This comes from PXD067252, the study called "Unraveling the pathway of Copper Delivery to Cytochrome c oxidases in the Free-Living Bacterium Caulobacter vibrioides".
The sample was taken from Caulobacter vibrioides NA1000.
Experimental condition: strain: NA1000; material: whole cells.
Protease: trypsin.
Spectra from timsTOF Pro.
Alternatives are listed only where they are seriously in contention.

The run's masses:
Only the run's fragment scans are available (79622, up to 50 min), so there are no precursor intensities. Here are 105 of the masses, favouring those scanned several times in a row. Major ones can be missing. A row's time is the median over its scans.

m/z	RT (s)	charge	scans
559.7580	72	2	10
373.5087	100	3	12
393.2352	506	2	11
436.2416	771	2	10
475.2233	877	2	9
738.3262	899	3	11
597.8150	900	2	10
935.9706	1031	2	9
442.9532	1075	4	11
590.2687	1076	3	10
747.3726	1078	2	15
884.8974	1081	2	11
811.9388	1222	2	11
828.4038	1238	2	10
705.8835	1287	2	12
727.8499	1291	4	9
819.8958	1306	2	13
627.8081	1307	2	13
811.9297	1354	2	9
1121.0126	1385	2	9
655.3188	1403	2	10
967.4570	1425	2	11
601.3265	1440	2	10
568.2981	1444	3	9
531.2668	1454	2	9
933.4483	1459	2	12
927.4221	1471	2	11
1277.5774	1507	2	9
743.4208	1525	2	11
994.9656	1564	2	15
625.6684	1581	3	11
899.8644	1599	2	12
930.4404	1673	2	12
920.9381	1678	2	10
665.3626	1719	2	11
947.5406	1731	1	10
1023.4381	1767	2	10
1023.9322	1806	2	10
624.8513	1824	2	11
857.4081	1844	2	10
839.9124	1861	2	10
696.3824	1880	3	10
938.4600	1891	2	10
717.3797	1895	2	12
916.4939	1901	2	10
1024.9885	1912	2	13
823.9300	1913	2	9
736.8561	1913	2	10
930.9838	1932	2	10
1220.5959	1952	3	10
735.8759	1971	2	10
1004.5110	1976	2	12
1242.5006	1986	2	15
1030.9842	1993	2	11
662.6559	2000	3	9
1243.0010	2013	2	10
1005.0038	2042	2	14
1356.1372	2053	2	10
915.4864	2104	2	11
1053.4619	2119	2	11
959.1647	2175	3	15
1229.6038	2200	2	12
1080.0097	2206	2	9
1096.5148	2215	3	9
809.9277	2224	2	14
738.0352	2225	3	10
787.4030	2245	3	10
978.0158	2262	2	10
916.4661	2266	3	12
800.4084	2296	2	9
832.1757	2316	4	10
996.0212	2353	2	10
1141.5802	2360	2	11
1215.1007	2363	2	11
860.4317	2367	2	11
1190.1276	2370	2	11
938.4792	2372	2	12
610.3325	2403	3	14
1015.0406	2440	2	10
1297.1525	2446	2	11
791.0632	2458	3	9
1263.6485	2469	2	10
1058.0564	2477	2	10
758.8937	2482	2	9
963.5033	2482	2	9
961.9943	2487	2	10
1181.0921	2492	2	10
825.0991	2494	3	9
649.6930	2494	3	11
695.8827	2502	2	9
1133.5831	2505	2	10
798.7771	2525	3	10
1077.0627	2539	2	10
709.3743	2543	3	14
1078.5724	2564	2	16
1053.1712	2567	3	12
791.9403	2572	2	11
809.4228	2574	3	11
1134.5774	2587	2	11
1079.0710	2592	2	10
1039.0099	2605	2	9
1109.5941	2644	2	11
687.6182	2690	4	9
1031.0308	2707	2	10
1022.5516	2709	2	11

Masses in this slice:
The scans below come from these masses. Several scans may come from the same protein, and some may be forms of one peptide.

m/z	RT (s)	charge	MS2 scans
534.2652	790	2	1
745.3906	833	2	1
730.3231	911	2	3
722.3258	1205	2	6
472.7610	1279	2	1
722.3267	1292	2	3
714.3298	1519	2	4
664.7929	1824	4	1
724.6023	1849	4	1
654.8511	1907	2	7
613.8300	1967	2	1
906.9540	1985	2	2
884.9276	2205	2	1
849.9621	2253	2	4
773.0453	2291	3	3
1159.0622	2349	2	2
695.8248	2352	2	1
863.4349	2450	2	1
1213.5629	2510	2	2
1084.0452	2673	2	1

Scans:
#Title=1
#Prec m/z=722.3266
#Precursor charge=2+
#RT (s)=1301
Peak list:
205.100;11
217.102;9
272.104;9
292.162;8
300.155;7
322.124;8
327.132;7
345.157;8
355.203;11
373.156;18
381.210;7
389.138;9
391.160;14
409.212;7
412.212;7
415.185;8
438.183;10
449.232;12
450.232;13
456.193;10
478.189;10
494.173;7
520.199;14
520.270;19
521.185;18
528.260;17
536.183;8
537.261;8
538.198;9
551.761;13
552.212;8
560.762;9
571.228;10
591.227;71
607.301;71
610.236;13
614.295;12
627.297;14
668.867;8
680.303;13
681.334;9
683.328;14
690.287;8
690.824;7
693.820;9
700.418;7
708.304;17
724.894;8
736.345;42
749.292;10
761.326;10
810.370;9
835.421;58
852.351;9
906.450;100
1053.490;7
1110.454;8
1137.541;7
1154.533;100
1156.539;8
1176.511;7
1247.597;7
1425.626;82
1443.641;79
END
Match: GTMTM(ox)AVESAGTSGK
Probability correct: 99%
Next best: none found
Protein: ATP-binding protein Uup (uup, Q45978)
Labelled peaks: y5 = 449.232, y6 = 520.270, y7 = 607.301, y8 = 736.345, y9 = 835.421, y10 = 906.450, y11 = 1053.490, y12 = 1154.533, y14^2 = 693.820, b4 = 391.160, b5 = 538.198, b7 = 708.304, y9-H2O^2 = 409.212, b3-H2O = 272.104, b4-H2O = 373.156, b6-H2O = 591.227, b7-H2O = 690.287, b13-CH4SO = 1176.511, prec = 1443.641, int(AVE) = 300.155

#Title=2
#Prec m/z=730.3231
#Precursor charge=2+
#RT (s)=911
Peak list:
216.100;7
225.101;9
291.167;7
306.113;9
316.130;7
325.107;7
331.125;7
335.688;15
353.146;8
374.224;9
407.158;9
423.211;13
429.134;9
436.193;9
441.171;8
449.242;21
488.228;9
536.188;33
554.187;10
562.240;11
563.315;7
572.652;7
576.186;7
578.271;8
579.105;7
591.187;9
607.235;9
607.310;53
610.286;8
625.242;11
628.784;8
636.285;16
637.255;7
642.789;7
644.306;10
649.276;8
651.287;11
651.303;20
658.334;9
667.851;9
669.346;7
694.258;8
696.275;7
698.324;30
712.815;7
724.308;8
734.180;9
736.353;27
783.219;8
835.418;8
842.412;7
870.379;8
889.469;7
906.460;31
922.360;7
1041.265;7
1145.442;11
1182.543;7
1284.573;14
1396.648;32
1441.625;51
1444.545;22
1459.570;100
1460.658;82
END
Against scan 1, the neutral mass is about 15.99 Da heavier. Recurring here: scan 1's y5, y7, y8, y9 and y10. Moved by the same mass: that scan's b4 to 407.158, b5 to 554.187, b7 to 724.308.
Match: GTM(ox)TM(ox)AVESAGTSGK
Probability correct: 99%
Next best: none found
Protein: ATP-binding protein Uup (uup, Q45978)
Labelled peaks: y3 = 291.167, y5 = 449.242, y7 = 607.310, y8 = 736.353, y9 = 835.418, y10 = 906.460, y13^2 = 651.287, b3 = 306.113, b4 = 407.158, b5 = 554.187, b6 = 625.242, b7 = 724.308, y13-NH3 = 1284.573, y13-NH3^2 = 642.789, b5-H2O = 536.188, b6-H2O = 607.235, b9-H2O = 922.360, int(SAG) = 216.100

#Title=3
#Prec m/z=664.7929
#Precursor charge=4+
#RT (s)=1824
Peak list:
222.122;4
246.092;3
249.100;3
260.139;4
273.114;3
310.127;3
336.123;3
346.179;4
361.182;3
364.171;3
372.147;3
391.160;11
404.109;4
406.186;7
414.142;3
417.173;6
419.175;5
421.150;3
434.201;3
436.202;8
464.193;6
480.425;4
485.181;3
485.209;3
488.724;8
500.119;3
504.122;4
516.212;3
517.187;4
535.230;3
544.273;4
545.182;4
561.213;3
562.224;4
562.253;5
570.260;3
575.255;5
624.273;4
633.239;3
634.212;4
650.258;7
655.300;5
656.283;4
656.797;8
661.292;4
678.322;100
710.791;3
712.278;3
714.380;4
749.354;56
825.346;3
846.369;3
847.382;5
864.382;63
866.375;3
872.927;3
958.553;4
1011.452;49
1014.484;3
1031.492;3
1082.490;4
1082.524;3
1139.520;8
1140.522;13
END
Match: not identified
Seems to contain ions of: GMGAFDAPGYEGR (2+, m/z 664.29): b3 = 246.092, y3 = 361.182, b5 = 464.193, b7 = 650.258, y6 = 678.322, y7 = 749.354, y8 = 864.382, y9 = 1011.452, y10 = 1082.490

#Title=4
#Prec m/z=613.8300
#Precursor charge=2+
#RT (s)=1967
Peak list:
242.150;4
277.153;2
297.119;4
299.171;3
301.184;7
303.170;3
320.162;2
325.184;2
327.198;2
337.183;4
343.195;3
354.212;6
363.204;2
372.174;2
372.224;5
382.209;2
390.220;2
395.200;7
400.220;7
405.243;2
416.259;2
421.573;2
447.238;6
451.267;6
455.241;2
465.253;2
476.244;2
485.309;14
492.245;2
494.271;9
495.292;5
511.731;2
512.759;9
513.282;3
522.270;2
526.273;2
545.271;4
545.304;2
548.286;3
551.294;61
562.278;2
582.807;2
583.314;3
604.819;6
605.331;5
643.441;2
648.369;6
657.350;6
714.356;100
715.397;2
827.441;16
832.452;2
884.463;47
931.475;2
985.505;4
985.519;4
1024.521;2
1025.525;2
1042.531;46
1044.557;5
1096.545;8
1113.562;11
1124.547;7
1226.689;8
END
Match: LAGTGLYGVYGR
Probability correct: 99%
Next best: none found
Protein: PAS-family motility and cell cycle regulatory protein MopJ (mopJ, A0A0H3C6X2)
Labelled peaks: y3 = 395.200, y4 = 494.271, y5 = 551.294, y6 = 714.356, y7 = 827.441, y8 = 884.463, y9 = 985.505, y10 = 1042.531, y11 = 1113.562, b3 = 242.150, b4 = 343.195, b5 = 400.220, b9 = 832.452, y10-H2O = 1024.521, y10-H2O^2 = 512.759, y11-NH3 = 1096.545, y11-H2O^2 = 548.286, b4-H2O = 325.184, b5-H2O = 382.209, b6-H2O = 495.292, a5 = 372.224, prec-H2O^2 = 604.819, int(LY) = 277.153, int(YGV) = 320.162, y10-H2O+i = 1025.525

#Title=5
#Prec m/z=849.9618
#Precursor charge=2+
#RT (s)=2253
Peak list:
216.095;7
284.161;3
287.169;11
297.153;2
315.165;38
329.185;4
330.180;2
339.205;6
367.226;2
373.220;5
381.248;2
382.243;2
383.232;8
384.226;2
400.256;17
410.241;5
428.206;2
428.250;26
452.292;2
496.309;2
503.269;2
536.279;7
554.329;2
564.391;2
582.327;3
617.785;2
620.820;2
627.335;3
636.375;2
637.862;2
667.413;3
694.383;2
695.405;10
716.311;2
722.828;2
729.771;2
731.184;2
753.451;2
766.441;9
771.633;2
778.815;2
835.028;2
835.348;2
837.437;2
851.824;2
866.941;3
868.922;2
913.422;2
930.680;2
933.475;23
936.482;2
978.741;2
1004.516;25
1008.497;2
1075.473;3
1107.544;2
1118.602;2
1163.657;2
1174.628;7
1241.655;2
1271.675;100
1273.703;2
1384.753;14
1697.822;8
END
Match: SGAVLPGIAPSNVYPTR
Probability correct: 99%
Next best: none found
Protein: Formyl-CoA transferase (CC_3562, Q9A2J9)
Labelled peaks: y3 = 373.220, y4 = 536.279, y8 = 933.475, y9 = 1004.516, y11 = 1174.628, y12 = 1271.675, y13 = 1384.753, b3 = 216.095, b4 = 315.165, b5 = 428.250, b7 = 582.327, b8 = 695.405, b9 = 766.441, b13 = 1163.657, y12-H2O^2 = 627.335, b4-H2O = 297.153, b5-H2O = 410.241, a4 = 287.169, a5 = 400.256, a7 = 554.329, a8 = 667.413, int(AVLP) = 381.248

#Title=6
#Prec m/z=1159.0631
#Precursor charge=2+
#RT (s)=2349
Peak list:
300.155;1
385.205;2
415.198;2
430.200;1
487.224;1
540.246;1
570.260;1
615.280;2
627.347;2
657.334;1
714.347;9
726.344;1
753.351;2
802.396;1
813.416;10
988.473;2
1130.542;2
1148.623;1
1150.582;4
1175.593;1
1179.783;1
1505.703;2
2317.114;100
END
Match: EWLEGVVPGYAGAEHYVDTPK
Probability correct: 90%
Next best: none found
Protein: ThiJ/PfpI family (CCNA_02264, A0A0H3C9E3)
Labelled peaks: y8 = 988.473, y15^2 = 802.396, b5 = 615.280, b6 = 714.347, b7 = 813.416, b10 = 1130.542, b4-H2O = 540.246, prec = 2317.114

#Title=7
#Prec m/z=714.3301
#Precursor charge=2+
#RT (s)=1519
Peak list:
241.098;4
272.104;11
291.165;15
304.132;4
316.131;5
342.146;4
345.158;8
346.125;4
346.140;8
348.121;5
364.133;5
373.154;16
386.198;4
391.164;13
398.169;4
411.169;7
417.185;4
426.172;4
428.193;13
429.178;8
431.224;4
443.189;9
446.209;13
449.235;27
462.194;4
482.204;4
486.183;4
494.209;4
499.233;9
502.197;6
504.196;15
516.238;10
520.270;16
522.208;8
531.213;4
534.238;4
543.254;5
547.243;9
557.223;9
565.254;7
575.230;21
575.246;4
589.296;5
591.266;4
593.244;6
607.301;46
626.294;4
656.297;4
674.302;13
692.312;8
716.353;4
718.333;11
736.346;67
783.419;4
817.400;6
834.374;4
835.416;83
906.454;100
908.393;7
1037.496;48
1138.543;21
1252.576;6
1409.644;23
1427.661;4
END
Compared with scan 1, this peptide measures about 15.99 Da lighter. Recurring here: scan 1's b4, y5, y6, y7, y8, y9 and y10. Moved by the same mass: that scan's b5 to 522.208, b7 to 692.312, y11 to 1037.496, y12 to 1138.543.
Match: GTMTMAVESAGTSGK
Probability correct: 99%
Next best: none found
Protein: ATP-binding protein Uup (uup, Q45978)
Labelled peaks: y3 = 291.165, y5 = 449.235, y6 = 520.270, y7 = 607.301, y8 = 736.346, y9 = 835.416, y10 = 906.454, y11 = 1037.496, y12 = 1138.543, b4 = 391.164, b5 = 522.208, b6 = 593.244, b7 = 692.312, b9 = 908.393, y5-H2O = 431.224, y7-H2O = 589.296, y8-H2O = 718.333, y9-H2O = 817.400, y13-H2O^2 = 626.294, b3-H2O = 272.104, b4-H2O = 373.154, b5-H2O = 504.196, b6-H2O = 575.230, b7-H2O = 674.302, a5 = 494.209, int(TMA) = 304.132

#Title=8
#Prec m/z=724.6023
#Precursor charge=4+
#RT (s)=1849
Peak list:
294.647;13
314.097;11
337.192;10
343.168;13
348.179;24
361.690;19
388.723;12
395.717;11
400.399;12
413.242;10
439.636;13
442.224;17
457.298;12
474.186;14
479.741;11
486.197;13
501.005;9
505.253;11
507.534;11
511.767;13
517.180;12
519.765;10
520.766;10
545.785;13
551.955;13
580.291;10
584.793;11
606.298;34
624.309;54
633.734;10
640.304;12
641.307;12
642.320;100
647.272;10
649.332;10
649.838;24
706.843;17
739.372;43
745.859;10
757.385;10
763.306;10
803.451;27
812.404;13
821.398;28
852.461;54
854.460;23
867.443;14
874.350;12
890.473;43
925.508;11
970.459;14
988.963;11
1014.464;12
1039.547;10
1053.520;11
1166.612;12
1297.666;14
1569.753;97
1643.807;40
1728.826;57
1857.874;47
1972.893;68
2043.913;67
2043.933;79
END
Match: EGRPTTPIADESAGTDMLYSSGTTGRPK
Probability correct: 99%
Next best: none found
Protein: Long-chain-fatty-acid--CoA ligase (CCNA_00993, A0A0H3C678)
Labelled peaks: y8 = 803.451, y9 = 890.473, y10 = 1053.520, y11 = 1166.612, y12 = 1297.666, y12^2 = 649.332, y13^2 = 706.843, y14^3 = 505.253, y16^2 = 821.398, y17 = 1728.826, y18 = 1857.874, y19 = 1972.893, y20 = 2043.933, b3 = 343.168, b6 = 642.320, b7 = 739.372, b8 = 852.461, b10^2 = 519.765, y16-H2O^2 = 812.404, b6-H2O = 624.309, int(TTPI) = 413.242

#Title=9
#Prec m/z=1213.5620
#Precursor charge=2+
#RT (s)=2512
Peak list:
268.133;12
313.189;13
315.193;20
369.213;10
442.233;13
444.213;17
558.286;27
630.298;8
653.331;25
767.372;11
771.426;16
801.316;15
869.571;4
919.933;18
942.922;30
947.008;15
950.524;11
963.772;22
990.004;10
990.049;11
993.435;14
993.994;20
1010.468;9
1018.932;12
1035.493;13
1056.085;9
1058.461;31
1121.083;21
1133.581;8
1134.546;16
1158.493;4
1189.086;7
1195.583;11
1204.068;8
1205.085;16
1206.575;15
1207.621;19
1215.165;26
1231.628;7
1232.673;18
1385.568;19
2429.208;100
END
Match: GGVVETPGGWTDLM(ox)DQNPDFFK
Probability correct: 60%
Next best: other - 40%
Protein: ATP-binding protein Uup (uup, Q45978), if the peptide is right
Labelled peaks: y5 = 653.331, y6 = 767.372, y8 = 1010.468, b4 = 313.189, b5 = 442.233, y8-NH3 = 993.435

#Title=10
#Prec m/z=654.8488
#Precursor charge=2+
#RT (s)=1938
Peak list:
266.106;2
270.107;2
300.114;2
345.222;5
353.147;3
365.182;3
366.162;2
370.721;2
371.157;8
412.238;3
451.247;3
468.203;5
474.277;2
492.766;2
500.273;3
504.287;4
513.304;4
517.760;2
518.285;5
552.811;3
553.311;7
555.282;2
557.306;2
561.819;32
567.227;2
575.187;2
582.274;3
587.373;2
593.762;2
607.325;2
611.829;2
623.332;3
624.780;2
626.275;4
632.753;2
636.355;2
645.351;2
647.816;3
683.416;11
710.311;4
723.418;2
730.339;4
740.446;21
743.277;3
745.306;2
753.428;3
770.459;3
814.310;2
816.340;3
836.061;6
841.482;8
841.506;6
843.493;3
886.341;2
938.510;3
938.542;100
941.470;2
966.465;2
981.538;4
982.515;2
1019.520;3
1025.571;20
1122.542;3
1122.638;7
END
Match: ADPSPTGPLQGLR
Probability correct: 99%
Next best: none found
Protein: Formyl-CoA transferase (CC_3562, Q9A2J9)
Labelled peaks: y3 = 345.222, y6 = 683.416, y7 = 740.446, y7^2 = 370.721, y8 = 841.482, y9 = 938.542, y10 = 1025.571, y11 = 1122.638, y11^2 = 561.819, b4 = 371.157, b5 = 468.203, b7 = 626.275, y7-NH3 = 723.418, y8-H2O^2 = 412.238, y10-H2O^2 = 504.287, y11-H2O^2 = 552.811, y11-NH3^2 = 553.311, b4-H2O = 353.147

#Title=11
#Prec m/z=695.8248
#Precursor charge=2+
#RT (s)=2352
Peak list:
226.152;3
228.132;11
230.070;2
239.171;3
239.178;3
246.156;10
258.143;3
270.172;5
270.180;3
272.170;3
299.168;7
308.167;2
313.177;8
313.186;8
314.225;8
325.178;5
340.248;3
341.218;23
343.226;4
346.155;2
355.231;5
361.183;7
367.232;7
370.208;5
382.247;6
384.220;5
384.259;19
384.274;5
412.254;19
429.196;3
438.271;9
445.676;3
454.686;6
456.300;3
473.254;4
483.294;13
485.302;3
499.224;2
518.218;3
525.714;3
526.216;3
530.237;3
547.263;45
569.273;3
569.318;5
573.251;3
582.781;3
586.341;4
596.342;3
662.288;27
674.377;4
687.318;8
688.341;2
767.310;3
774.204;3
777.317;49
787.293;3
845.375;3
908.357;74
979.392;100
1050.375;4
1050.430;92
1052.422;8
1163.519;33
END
Match: AGVLAAMDDWDAR
Probability correct: 99%
Next best: none found
Protein: EcsC family protein (CCNA_01786, A0A0H3CAB3)
Labelled peaks: y2 = 246.156, y3 = 361.183, y4 = 547.263, y5 = 662.288, y6 = 777.317, y7 = 908.357, y7^2 = 454.686, y8 = 979.392, y9 = 1050.430, y9^2 = 525.714, y10 = 1163.519, b3 = 228.132, b4 = 341.218, b5 = 412.254, b6 = 483.294, y4-NH3 = 530.237, y7-H2O^2 = 445.676, y10-H2O^2 = 573.251, a5 = 384.259, prec-NH3^2 = 687.318, int(GVL) = 270.180, int(VLAA) = 355.231, y9^2+i = 526.216

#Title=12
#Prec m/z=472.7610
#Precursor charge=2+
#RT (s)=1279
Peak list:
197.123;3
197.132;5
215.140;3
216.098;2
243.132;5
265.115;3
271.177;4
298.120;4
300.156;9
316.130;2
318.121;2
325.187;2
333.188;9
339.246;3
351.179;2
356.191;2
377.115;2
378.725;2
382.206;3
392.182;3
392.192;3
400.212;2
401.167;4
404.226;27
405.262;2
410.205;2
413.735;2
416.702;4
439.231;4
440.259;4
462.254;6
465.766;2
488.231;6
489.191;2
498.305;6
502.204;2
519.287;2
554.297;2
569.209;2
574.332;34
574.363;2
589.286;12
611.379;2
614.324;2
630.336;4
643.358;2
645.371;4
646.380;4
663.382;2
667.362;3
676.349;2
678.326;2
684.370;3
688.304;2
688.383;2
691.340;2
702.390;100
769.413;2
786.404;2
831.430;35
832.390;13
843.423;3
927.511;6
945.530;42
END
Match: LEGAGLATGR
Probability correct: 99%
Next best: none found
Protein: Formyl-CoA transferase (CC_3562, Q9A2J9)
Labelled peaks: y3 = 333.188, y4 = 404.226, y6 = 574.332, y7 = 645.371, y8 = 702.390, y9 = 831.430, b2 = 243.132, b3 = 300.156, y8-H2O = 684.370, b5-H2O = 410.205, a2 = 215.140

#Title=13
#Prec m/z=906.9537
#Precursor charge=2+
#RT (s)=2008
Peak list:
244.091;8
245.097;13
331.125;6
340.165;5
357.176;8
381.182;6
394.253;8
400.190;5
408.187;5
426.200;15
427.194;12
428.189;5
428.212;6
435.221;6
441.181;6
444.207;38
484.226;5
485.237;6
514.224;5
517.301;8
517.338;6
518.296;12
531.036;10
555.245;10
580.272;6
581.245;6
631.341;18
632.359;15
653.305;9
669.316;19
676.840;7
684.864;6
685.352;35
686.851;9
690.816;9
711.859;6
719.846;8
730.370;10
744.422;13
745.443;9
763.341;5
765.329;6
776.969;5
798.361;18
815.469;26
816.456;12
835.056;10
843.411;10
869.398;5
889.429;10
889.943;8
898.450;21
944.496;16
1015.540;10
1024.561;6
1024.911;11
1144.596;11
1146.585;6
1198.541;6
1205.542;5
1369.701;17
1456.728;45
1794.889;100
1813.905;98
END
Match: none found

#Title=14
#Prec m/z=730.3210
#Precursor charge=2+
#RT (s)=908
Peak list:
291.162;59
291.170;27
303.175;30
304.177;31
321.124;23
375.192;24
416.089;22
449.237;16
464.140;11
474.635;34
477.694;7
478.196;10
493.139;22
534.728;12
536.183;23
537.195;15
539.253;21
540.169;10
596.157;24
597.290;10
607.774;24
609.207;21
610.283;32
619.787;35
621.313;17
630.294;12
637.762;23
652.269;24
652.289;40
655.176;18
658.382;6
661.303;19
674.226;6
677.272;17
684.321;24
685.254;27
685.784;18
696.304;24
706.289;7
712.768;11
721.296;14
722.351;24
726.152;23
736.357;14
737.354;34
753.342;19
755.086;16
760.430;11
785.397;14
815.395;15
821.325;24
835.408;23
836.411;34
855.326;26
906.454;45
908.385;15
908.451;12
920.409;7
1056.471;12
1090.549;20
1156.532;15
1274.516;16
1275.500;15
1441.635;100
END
Same precursor as scan 2 and at about the same time. The peaks in common include that scan's y3, y5, y8, y9 and y10.
Match: GTM(ox)TM(ox)AVESAGTSGK
Probability correct: 90%
Next best: none found
Protein: ATP-binding protein Uup (uup, Q45978)
Labelled peaks: y3 = 291.170, y5 = 449.237, y8 = 736.357, y9 = 835.408, y10 = 906.454, y4-NH3 = 375.192, b5-H2O = 536.183, b7-H2O = 706.289

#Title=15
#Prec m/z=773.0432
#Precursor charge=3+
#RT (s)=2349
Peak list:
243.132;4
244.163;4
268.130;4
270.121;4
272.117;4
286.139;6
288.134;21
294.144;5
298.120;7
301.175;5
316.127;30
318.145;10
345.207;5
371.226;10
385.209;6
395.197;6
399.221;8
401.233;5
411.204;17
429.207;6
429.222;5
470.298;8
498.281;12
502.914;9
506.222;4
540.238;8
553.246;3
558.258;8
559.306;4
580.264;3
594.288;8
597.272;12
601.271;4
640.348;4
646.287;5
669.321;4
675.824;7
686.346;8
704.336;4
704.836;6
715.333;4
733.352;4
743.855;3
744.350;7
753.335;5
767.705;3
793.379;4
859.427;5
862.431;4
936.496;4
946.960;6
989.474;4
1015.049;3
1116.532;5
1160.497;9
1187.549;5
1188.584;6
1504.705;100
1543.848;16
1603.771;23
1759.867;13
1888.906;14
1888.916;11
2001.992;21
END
Match: EWLEGVVPGYAGAEHYVDTPK
Probability correct: 99%
Next best: none found
Protein: ThiJ/PfpI family (CCNA_02264, A0A0H3C9E3)
Labelled peaks: y2 = 244.163, y3 = 345.207, y5 = 559.306, y7 = 859.427, y10 = 1116.532, y11 = 1187.549, y11^2 = 594.288, y12^2 = 675.824, y13^2 = 704.336, y14 = 1504.705, y15 = 1603.771, y17 = 1759.867, y18 = 1888.906, y19 = 2001.992, b2 = 316.127, b3 = 429.207, b4 = 558.258, y14-H2O^2 = 743.855, y14-NH3^2 = 744.350, y15-H2O^2 = 793.379, b2-H2O = 298.120, b3-H2O = 411.204, b4-H2O = 540.238, b5-H2O = 597.272, a2 = 288.134, int(LE) = 243.132, int(EGV-H2O) = 268.130, int(EGV) = 286.139, int(PGY) = 318.145, int(EGVV) = 385.209, int(LEGV) = 399.221, y13^2+i = 704.836

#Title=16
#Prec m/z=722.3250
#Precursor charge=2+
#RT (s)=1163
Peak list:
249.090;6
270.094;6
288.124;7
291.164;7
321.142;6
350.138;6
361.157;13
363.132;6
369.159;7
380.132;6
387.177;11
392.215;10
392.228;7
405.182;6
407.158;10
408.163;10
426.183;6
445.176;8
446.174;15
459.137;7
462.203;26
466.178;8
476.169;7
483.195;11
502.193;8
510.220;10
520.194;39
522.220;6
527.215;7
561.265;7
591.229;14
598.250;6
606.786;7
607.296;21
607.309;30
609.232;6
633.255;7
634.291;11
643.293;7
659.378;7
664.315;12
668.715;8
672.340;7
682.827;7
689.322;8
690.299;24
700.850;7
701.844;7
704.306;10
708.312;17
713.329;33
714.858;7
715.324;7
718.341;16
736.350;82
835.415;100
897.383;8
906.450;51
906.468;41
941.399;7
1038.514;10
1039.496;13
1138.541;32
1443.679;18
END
Same precursor as scan 1, but 2 min earlier. A modification may sit on another residue here, which would move the fragments between the two sites. Shared peaks include scan 1's b7, y7, y8, y9 and y10.
Match: GTM(ox)TMAVESAGTSGK
Probability correct: 98%
Next best: none found
Protein: ATP-binding protein Uup (uup, Q45978)
Labelled peaks: y3 = 291.164, y4 = 392.215, y7 = 607.309, y8 = 736.350, y9 = 835.415, y10 = 906.450, y12 = 1138.541, y13^2 = 643.293, b4 = 407.158, b6 = 609.232, b7 = 708.312, y8-H2O = 718.341, y12-NH3^2 = 561.265, y13-H2O^2 = 634.291, b5-H2O = 520.194, b6-H2O = 591.229, b7-H2O = 690.299, prec-H2O^2 = 713.329, int(TM(ox)) = 249.090, int(TM(ox)T) = 350.138, int(M(ox)TM) = 380.132

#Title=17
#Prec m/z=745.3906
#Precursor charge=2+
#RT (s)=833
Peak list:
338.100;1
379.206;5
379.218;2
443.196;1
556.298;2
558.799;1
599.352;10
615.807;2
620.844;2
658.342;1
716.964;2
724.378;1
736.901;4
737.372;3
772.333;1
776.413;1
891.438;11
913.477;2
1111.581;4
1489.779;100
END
Match: no reliable match

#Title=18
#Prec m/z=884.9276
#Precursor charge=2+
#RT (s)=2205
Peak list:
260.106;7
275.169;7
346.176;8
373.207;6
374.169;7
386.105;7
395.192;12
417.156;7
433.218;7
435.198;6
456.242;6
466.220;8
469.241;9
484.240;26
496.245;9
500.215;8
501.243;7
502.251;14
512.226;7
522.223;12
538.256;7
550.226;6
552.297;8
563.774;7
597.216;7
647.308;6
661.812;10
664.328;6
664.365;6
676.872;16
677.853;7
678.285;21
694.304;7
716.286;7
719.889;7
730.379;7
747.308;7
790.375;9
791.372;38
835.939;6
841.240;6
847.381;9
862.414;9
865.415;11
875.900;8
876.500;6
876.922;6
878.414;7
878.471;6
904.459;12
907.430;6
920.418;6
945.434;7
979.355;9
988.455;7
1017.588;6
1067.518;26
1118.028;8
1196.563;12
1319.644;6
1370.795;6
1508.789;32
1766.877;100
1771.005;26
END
Match: LTASEAEYILQDC(cam)GAK
Probability correct: 99%
Next best: none found
Protein: Long-chain-fatty-acid--CoA ligase (CCNA_00993, A0A0H3C678)
Labelled peaks: y3 = 275.169, y4 = 435.198, y5 = 550.226, y6 = 678.285, y7 = 791.372, y8 = 904.459, y9 = 1067.518, y10 = 1196.563, b4 = 373.207, b5 = 502.251, b5-H2O = 484.240, b8-H2O = 847.381

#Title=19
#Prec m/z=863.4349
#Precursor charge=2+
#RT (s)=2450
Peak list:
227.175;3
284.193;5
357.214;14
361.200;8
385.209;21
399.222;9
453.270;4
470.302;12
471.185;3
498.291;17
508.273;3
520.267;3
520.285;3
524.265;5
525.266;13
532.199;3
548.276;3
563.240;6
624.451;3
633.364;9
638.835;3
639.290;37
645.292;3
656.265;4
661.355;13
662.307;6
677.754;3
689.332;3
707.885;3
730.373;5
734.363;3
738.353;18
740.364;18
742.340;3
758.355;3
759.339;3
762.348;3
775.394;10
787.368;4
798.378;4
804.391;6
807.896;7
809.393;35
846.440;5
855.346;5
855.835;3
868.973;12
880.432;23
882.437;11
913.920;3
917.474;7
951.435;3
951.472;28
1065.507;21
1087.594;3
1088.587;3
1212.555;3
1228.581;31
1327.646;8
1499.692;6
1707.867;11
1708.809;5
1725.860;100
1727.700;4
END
Match: LIGDVYNAAAVDYWR
Probability correct: 99%
Next best: none found
Protein: PAS-family motility and cell cycle regulatory protein MopJ (mopJ, A0A0H3C6X2)
Labelled peaks: y2 = 361.200, y3 = 524.265, y4 = 639.290, y5 = 738.353, y6 = 809.393, y7 = 880.432, y8 = 951.472, y9 = 1065.507, y10 = 1228.581, y11 = 1327.646, y13 = 1499.692, b2 = 227.175, b3 = 284.193, b4 = 399.222, b5 = 498.291, b6 = 661.355, b7 = 775.394, b8 = 846.440, b9 = 917.474, b11 = 1087.594, y14-NH3^2 = 798.378, a6 = 633.364, prec = 1725.860, int(IGDV) = 385.209

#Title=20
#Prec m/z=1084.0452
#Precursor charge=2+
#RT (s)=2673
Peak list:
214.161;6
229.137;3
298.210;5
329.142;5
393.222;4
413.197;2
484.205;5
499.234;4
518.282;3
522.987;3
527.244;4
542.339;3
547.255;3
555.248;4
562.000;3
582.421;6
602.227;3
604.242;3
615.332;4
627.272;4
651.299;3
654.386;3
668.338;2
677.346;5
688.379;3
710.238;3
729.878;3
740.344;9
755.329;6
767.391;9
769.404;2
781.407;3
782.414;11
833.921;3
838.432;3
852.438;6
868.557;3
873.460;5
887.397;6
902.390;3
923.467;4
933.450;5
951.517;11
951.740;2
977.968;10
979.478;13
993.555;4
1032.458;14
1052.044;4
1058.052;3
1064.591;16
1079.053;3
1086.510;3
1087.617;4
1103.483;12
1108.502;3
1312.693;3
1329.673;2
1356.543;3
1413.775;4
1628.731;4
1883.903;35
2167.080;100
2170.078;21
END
Match: LVAPEQEALIAEYEAM(ox)FAR
Probability correct: 99%
Next best: none found
Protein: ThiJ/PfpI family (CCNA_02264, A0A0H3C9E3)
Labelled peaks: y3 = 393.222, y6 = 740.344, y8 = 1032.458, y9 = 1103.483, y11 = 1329.673, y16 = 1883.903, y17^2 = 977.968, b7 = 767.391, b8 = 838.432, b9 = 951.517, b10 = 1064.591, y16-H2O^2 = 933.450, prec-CH4SO^2 = 1052.044, prec = 2167.080, int(PEQE) = 484.205

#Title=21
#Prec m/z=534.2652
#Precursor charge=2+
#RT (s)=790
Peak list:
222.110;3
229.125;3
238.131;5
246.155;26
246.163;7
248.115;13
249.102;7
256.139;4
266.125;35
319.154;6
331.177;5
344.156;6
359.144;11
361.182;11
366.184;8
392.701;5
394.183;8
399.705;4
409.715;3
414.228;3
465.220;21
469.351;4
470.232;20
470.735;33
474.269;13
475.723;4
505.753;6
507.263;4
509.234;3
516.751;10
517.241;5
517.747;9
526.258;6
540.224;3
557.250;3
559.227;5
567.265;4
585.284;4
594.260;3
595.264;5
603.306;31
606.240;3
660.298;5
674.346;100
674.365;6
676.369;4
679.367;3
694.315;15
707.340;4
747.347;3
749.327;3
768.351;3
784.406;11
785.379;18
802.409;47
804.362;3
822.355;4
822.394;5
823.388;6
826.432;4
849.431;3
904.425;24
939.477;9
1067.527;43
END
Match: GAHQAELDAR
Probability correct: 99%
Next best: none found
Protein: Formyl-CoA transferase (CC_3562, Q9A2J9)
Labelled peaks: y2 = 246.155, y3 = 361.182, y4 = 474.269, y5 = 603.306, y6 = 674.346, y7 = 802.409, y8 = 939.477, y8^2 = 470.232, y9^2 = 505.753, b3 = 266.125, b4 = 394.183, b5 = 465.220, b6 = 594.260, b7 = 707.340, y3-NH3 = 344.156, y7-H2O = 784.406, y7-NH3 = 785.379, y7-H2O^2 = 392.701, b3-H2O = 248.115, b8-H2O = 804.362, a3 = 238.131, prec = 1067.527

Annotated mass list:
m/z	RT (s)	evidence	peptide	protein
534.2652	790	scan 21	GAHQAELDAR	Formyl-CoA transferase (Q9A2J9)
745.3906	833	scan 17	unknown	-
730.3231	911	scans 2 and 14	GTM(ox)TM(ox)AVESAGTSGK	uup
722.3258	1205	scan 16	GTM(ox)TMAVESAGTSGK	uup
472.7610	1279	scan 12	LEGAGLATGR	Formyl-CoA transferase (Q9A2J9)
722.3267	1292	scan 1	GTMTM(ox)AVESAGTSGK	uup
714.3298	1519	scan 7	GTMTMAVESAGTSGK	uup
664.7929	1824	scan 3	unknown	-
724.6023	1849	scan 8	EGRPTTPIADESAGTDMLYSSGTTGRPK	Long-chain-fatty-acid--CoA ligase (A0A0H3C678)
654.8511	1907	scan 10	ADPSPTGPLQGLR	Formyl-CoA transferase (Q9A2J9)
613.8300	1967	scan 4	LAGTGLYGVYGR	mopJ
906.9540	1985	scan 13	unknown	-
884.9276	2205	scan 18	LTASEAEYILQDC(cam)GAK	Long-chain-fatty-acid--CoA ligase (A0A0H3C678)
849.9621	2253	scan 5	SGAVLPGIAPSNVYPTR	Formyl-CoA transferase (Q9A2J9)
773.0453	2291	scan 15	EWLEGVVPGYAGAEHYVDTPK	ThiJ/PfpI family (A0A0H3C9E3)
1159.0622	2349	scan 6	EWLEGVVPGYAGAEHYVDTPK	ThiJ/PfpI family (A0A0H3C9E3)
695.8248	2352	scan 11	AGVLAAMDDWDAR	EcsC family protein (A0A0H3CAB3)
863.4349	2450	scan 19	LIGDVYNAAAVDYWR	mopJ
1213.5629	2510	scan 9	GGVVETPGGWTDLM(ox)DQNPDFFK (uncertain)	uup, if the peptide is right
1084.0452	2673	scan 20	LVAPEQEALIAEYEAM(ox)FAR	ThiJ/PfpI family (A0A0H3C9E3)

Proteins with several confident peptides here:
- Scans 4 and 19: 2 peptides of PAS-family motility and cell cycle regulatory protein MopJ (mopJ, A0A0H3C6X2). These scans cover residues 68-79 and 85-99 of its 165 residues.
- Scans 5, 10, 12 and 21: 4 peptides of Formyl-CoA transferase (CC_3562, Q9A2J9). These scans cover residues 32-44, 260-276, 316-325 and 342-351 of its 433 residues.
- Scans 6, 15 and 20: 2 peptides of ThiJ/PfpI family (CCNA_02264, A0A0H3C9E3). These scans cover residues 124-144 and 169-187 of its 191 residues.
- Scans 8 and 18: 2 peptides of Long-chain-fatty-acid--CoA ligase (CCNA_00993, A0A0H3C678). These scans cover residues 83-98 and 140-167 of its 512 residues.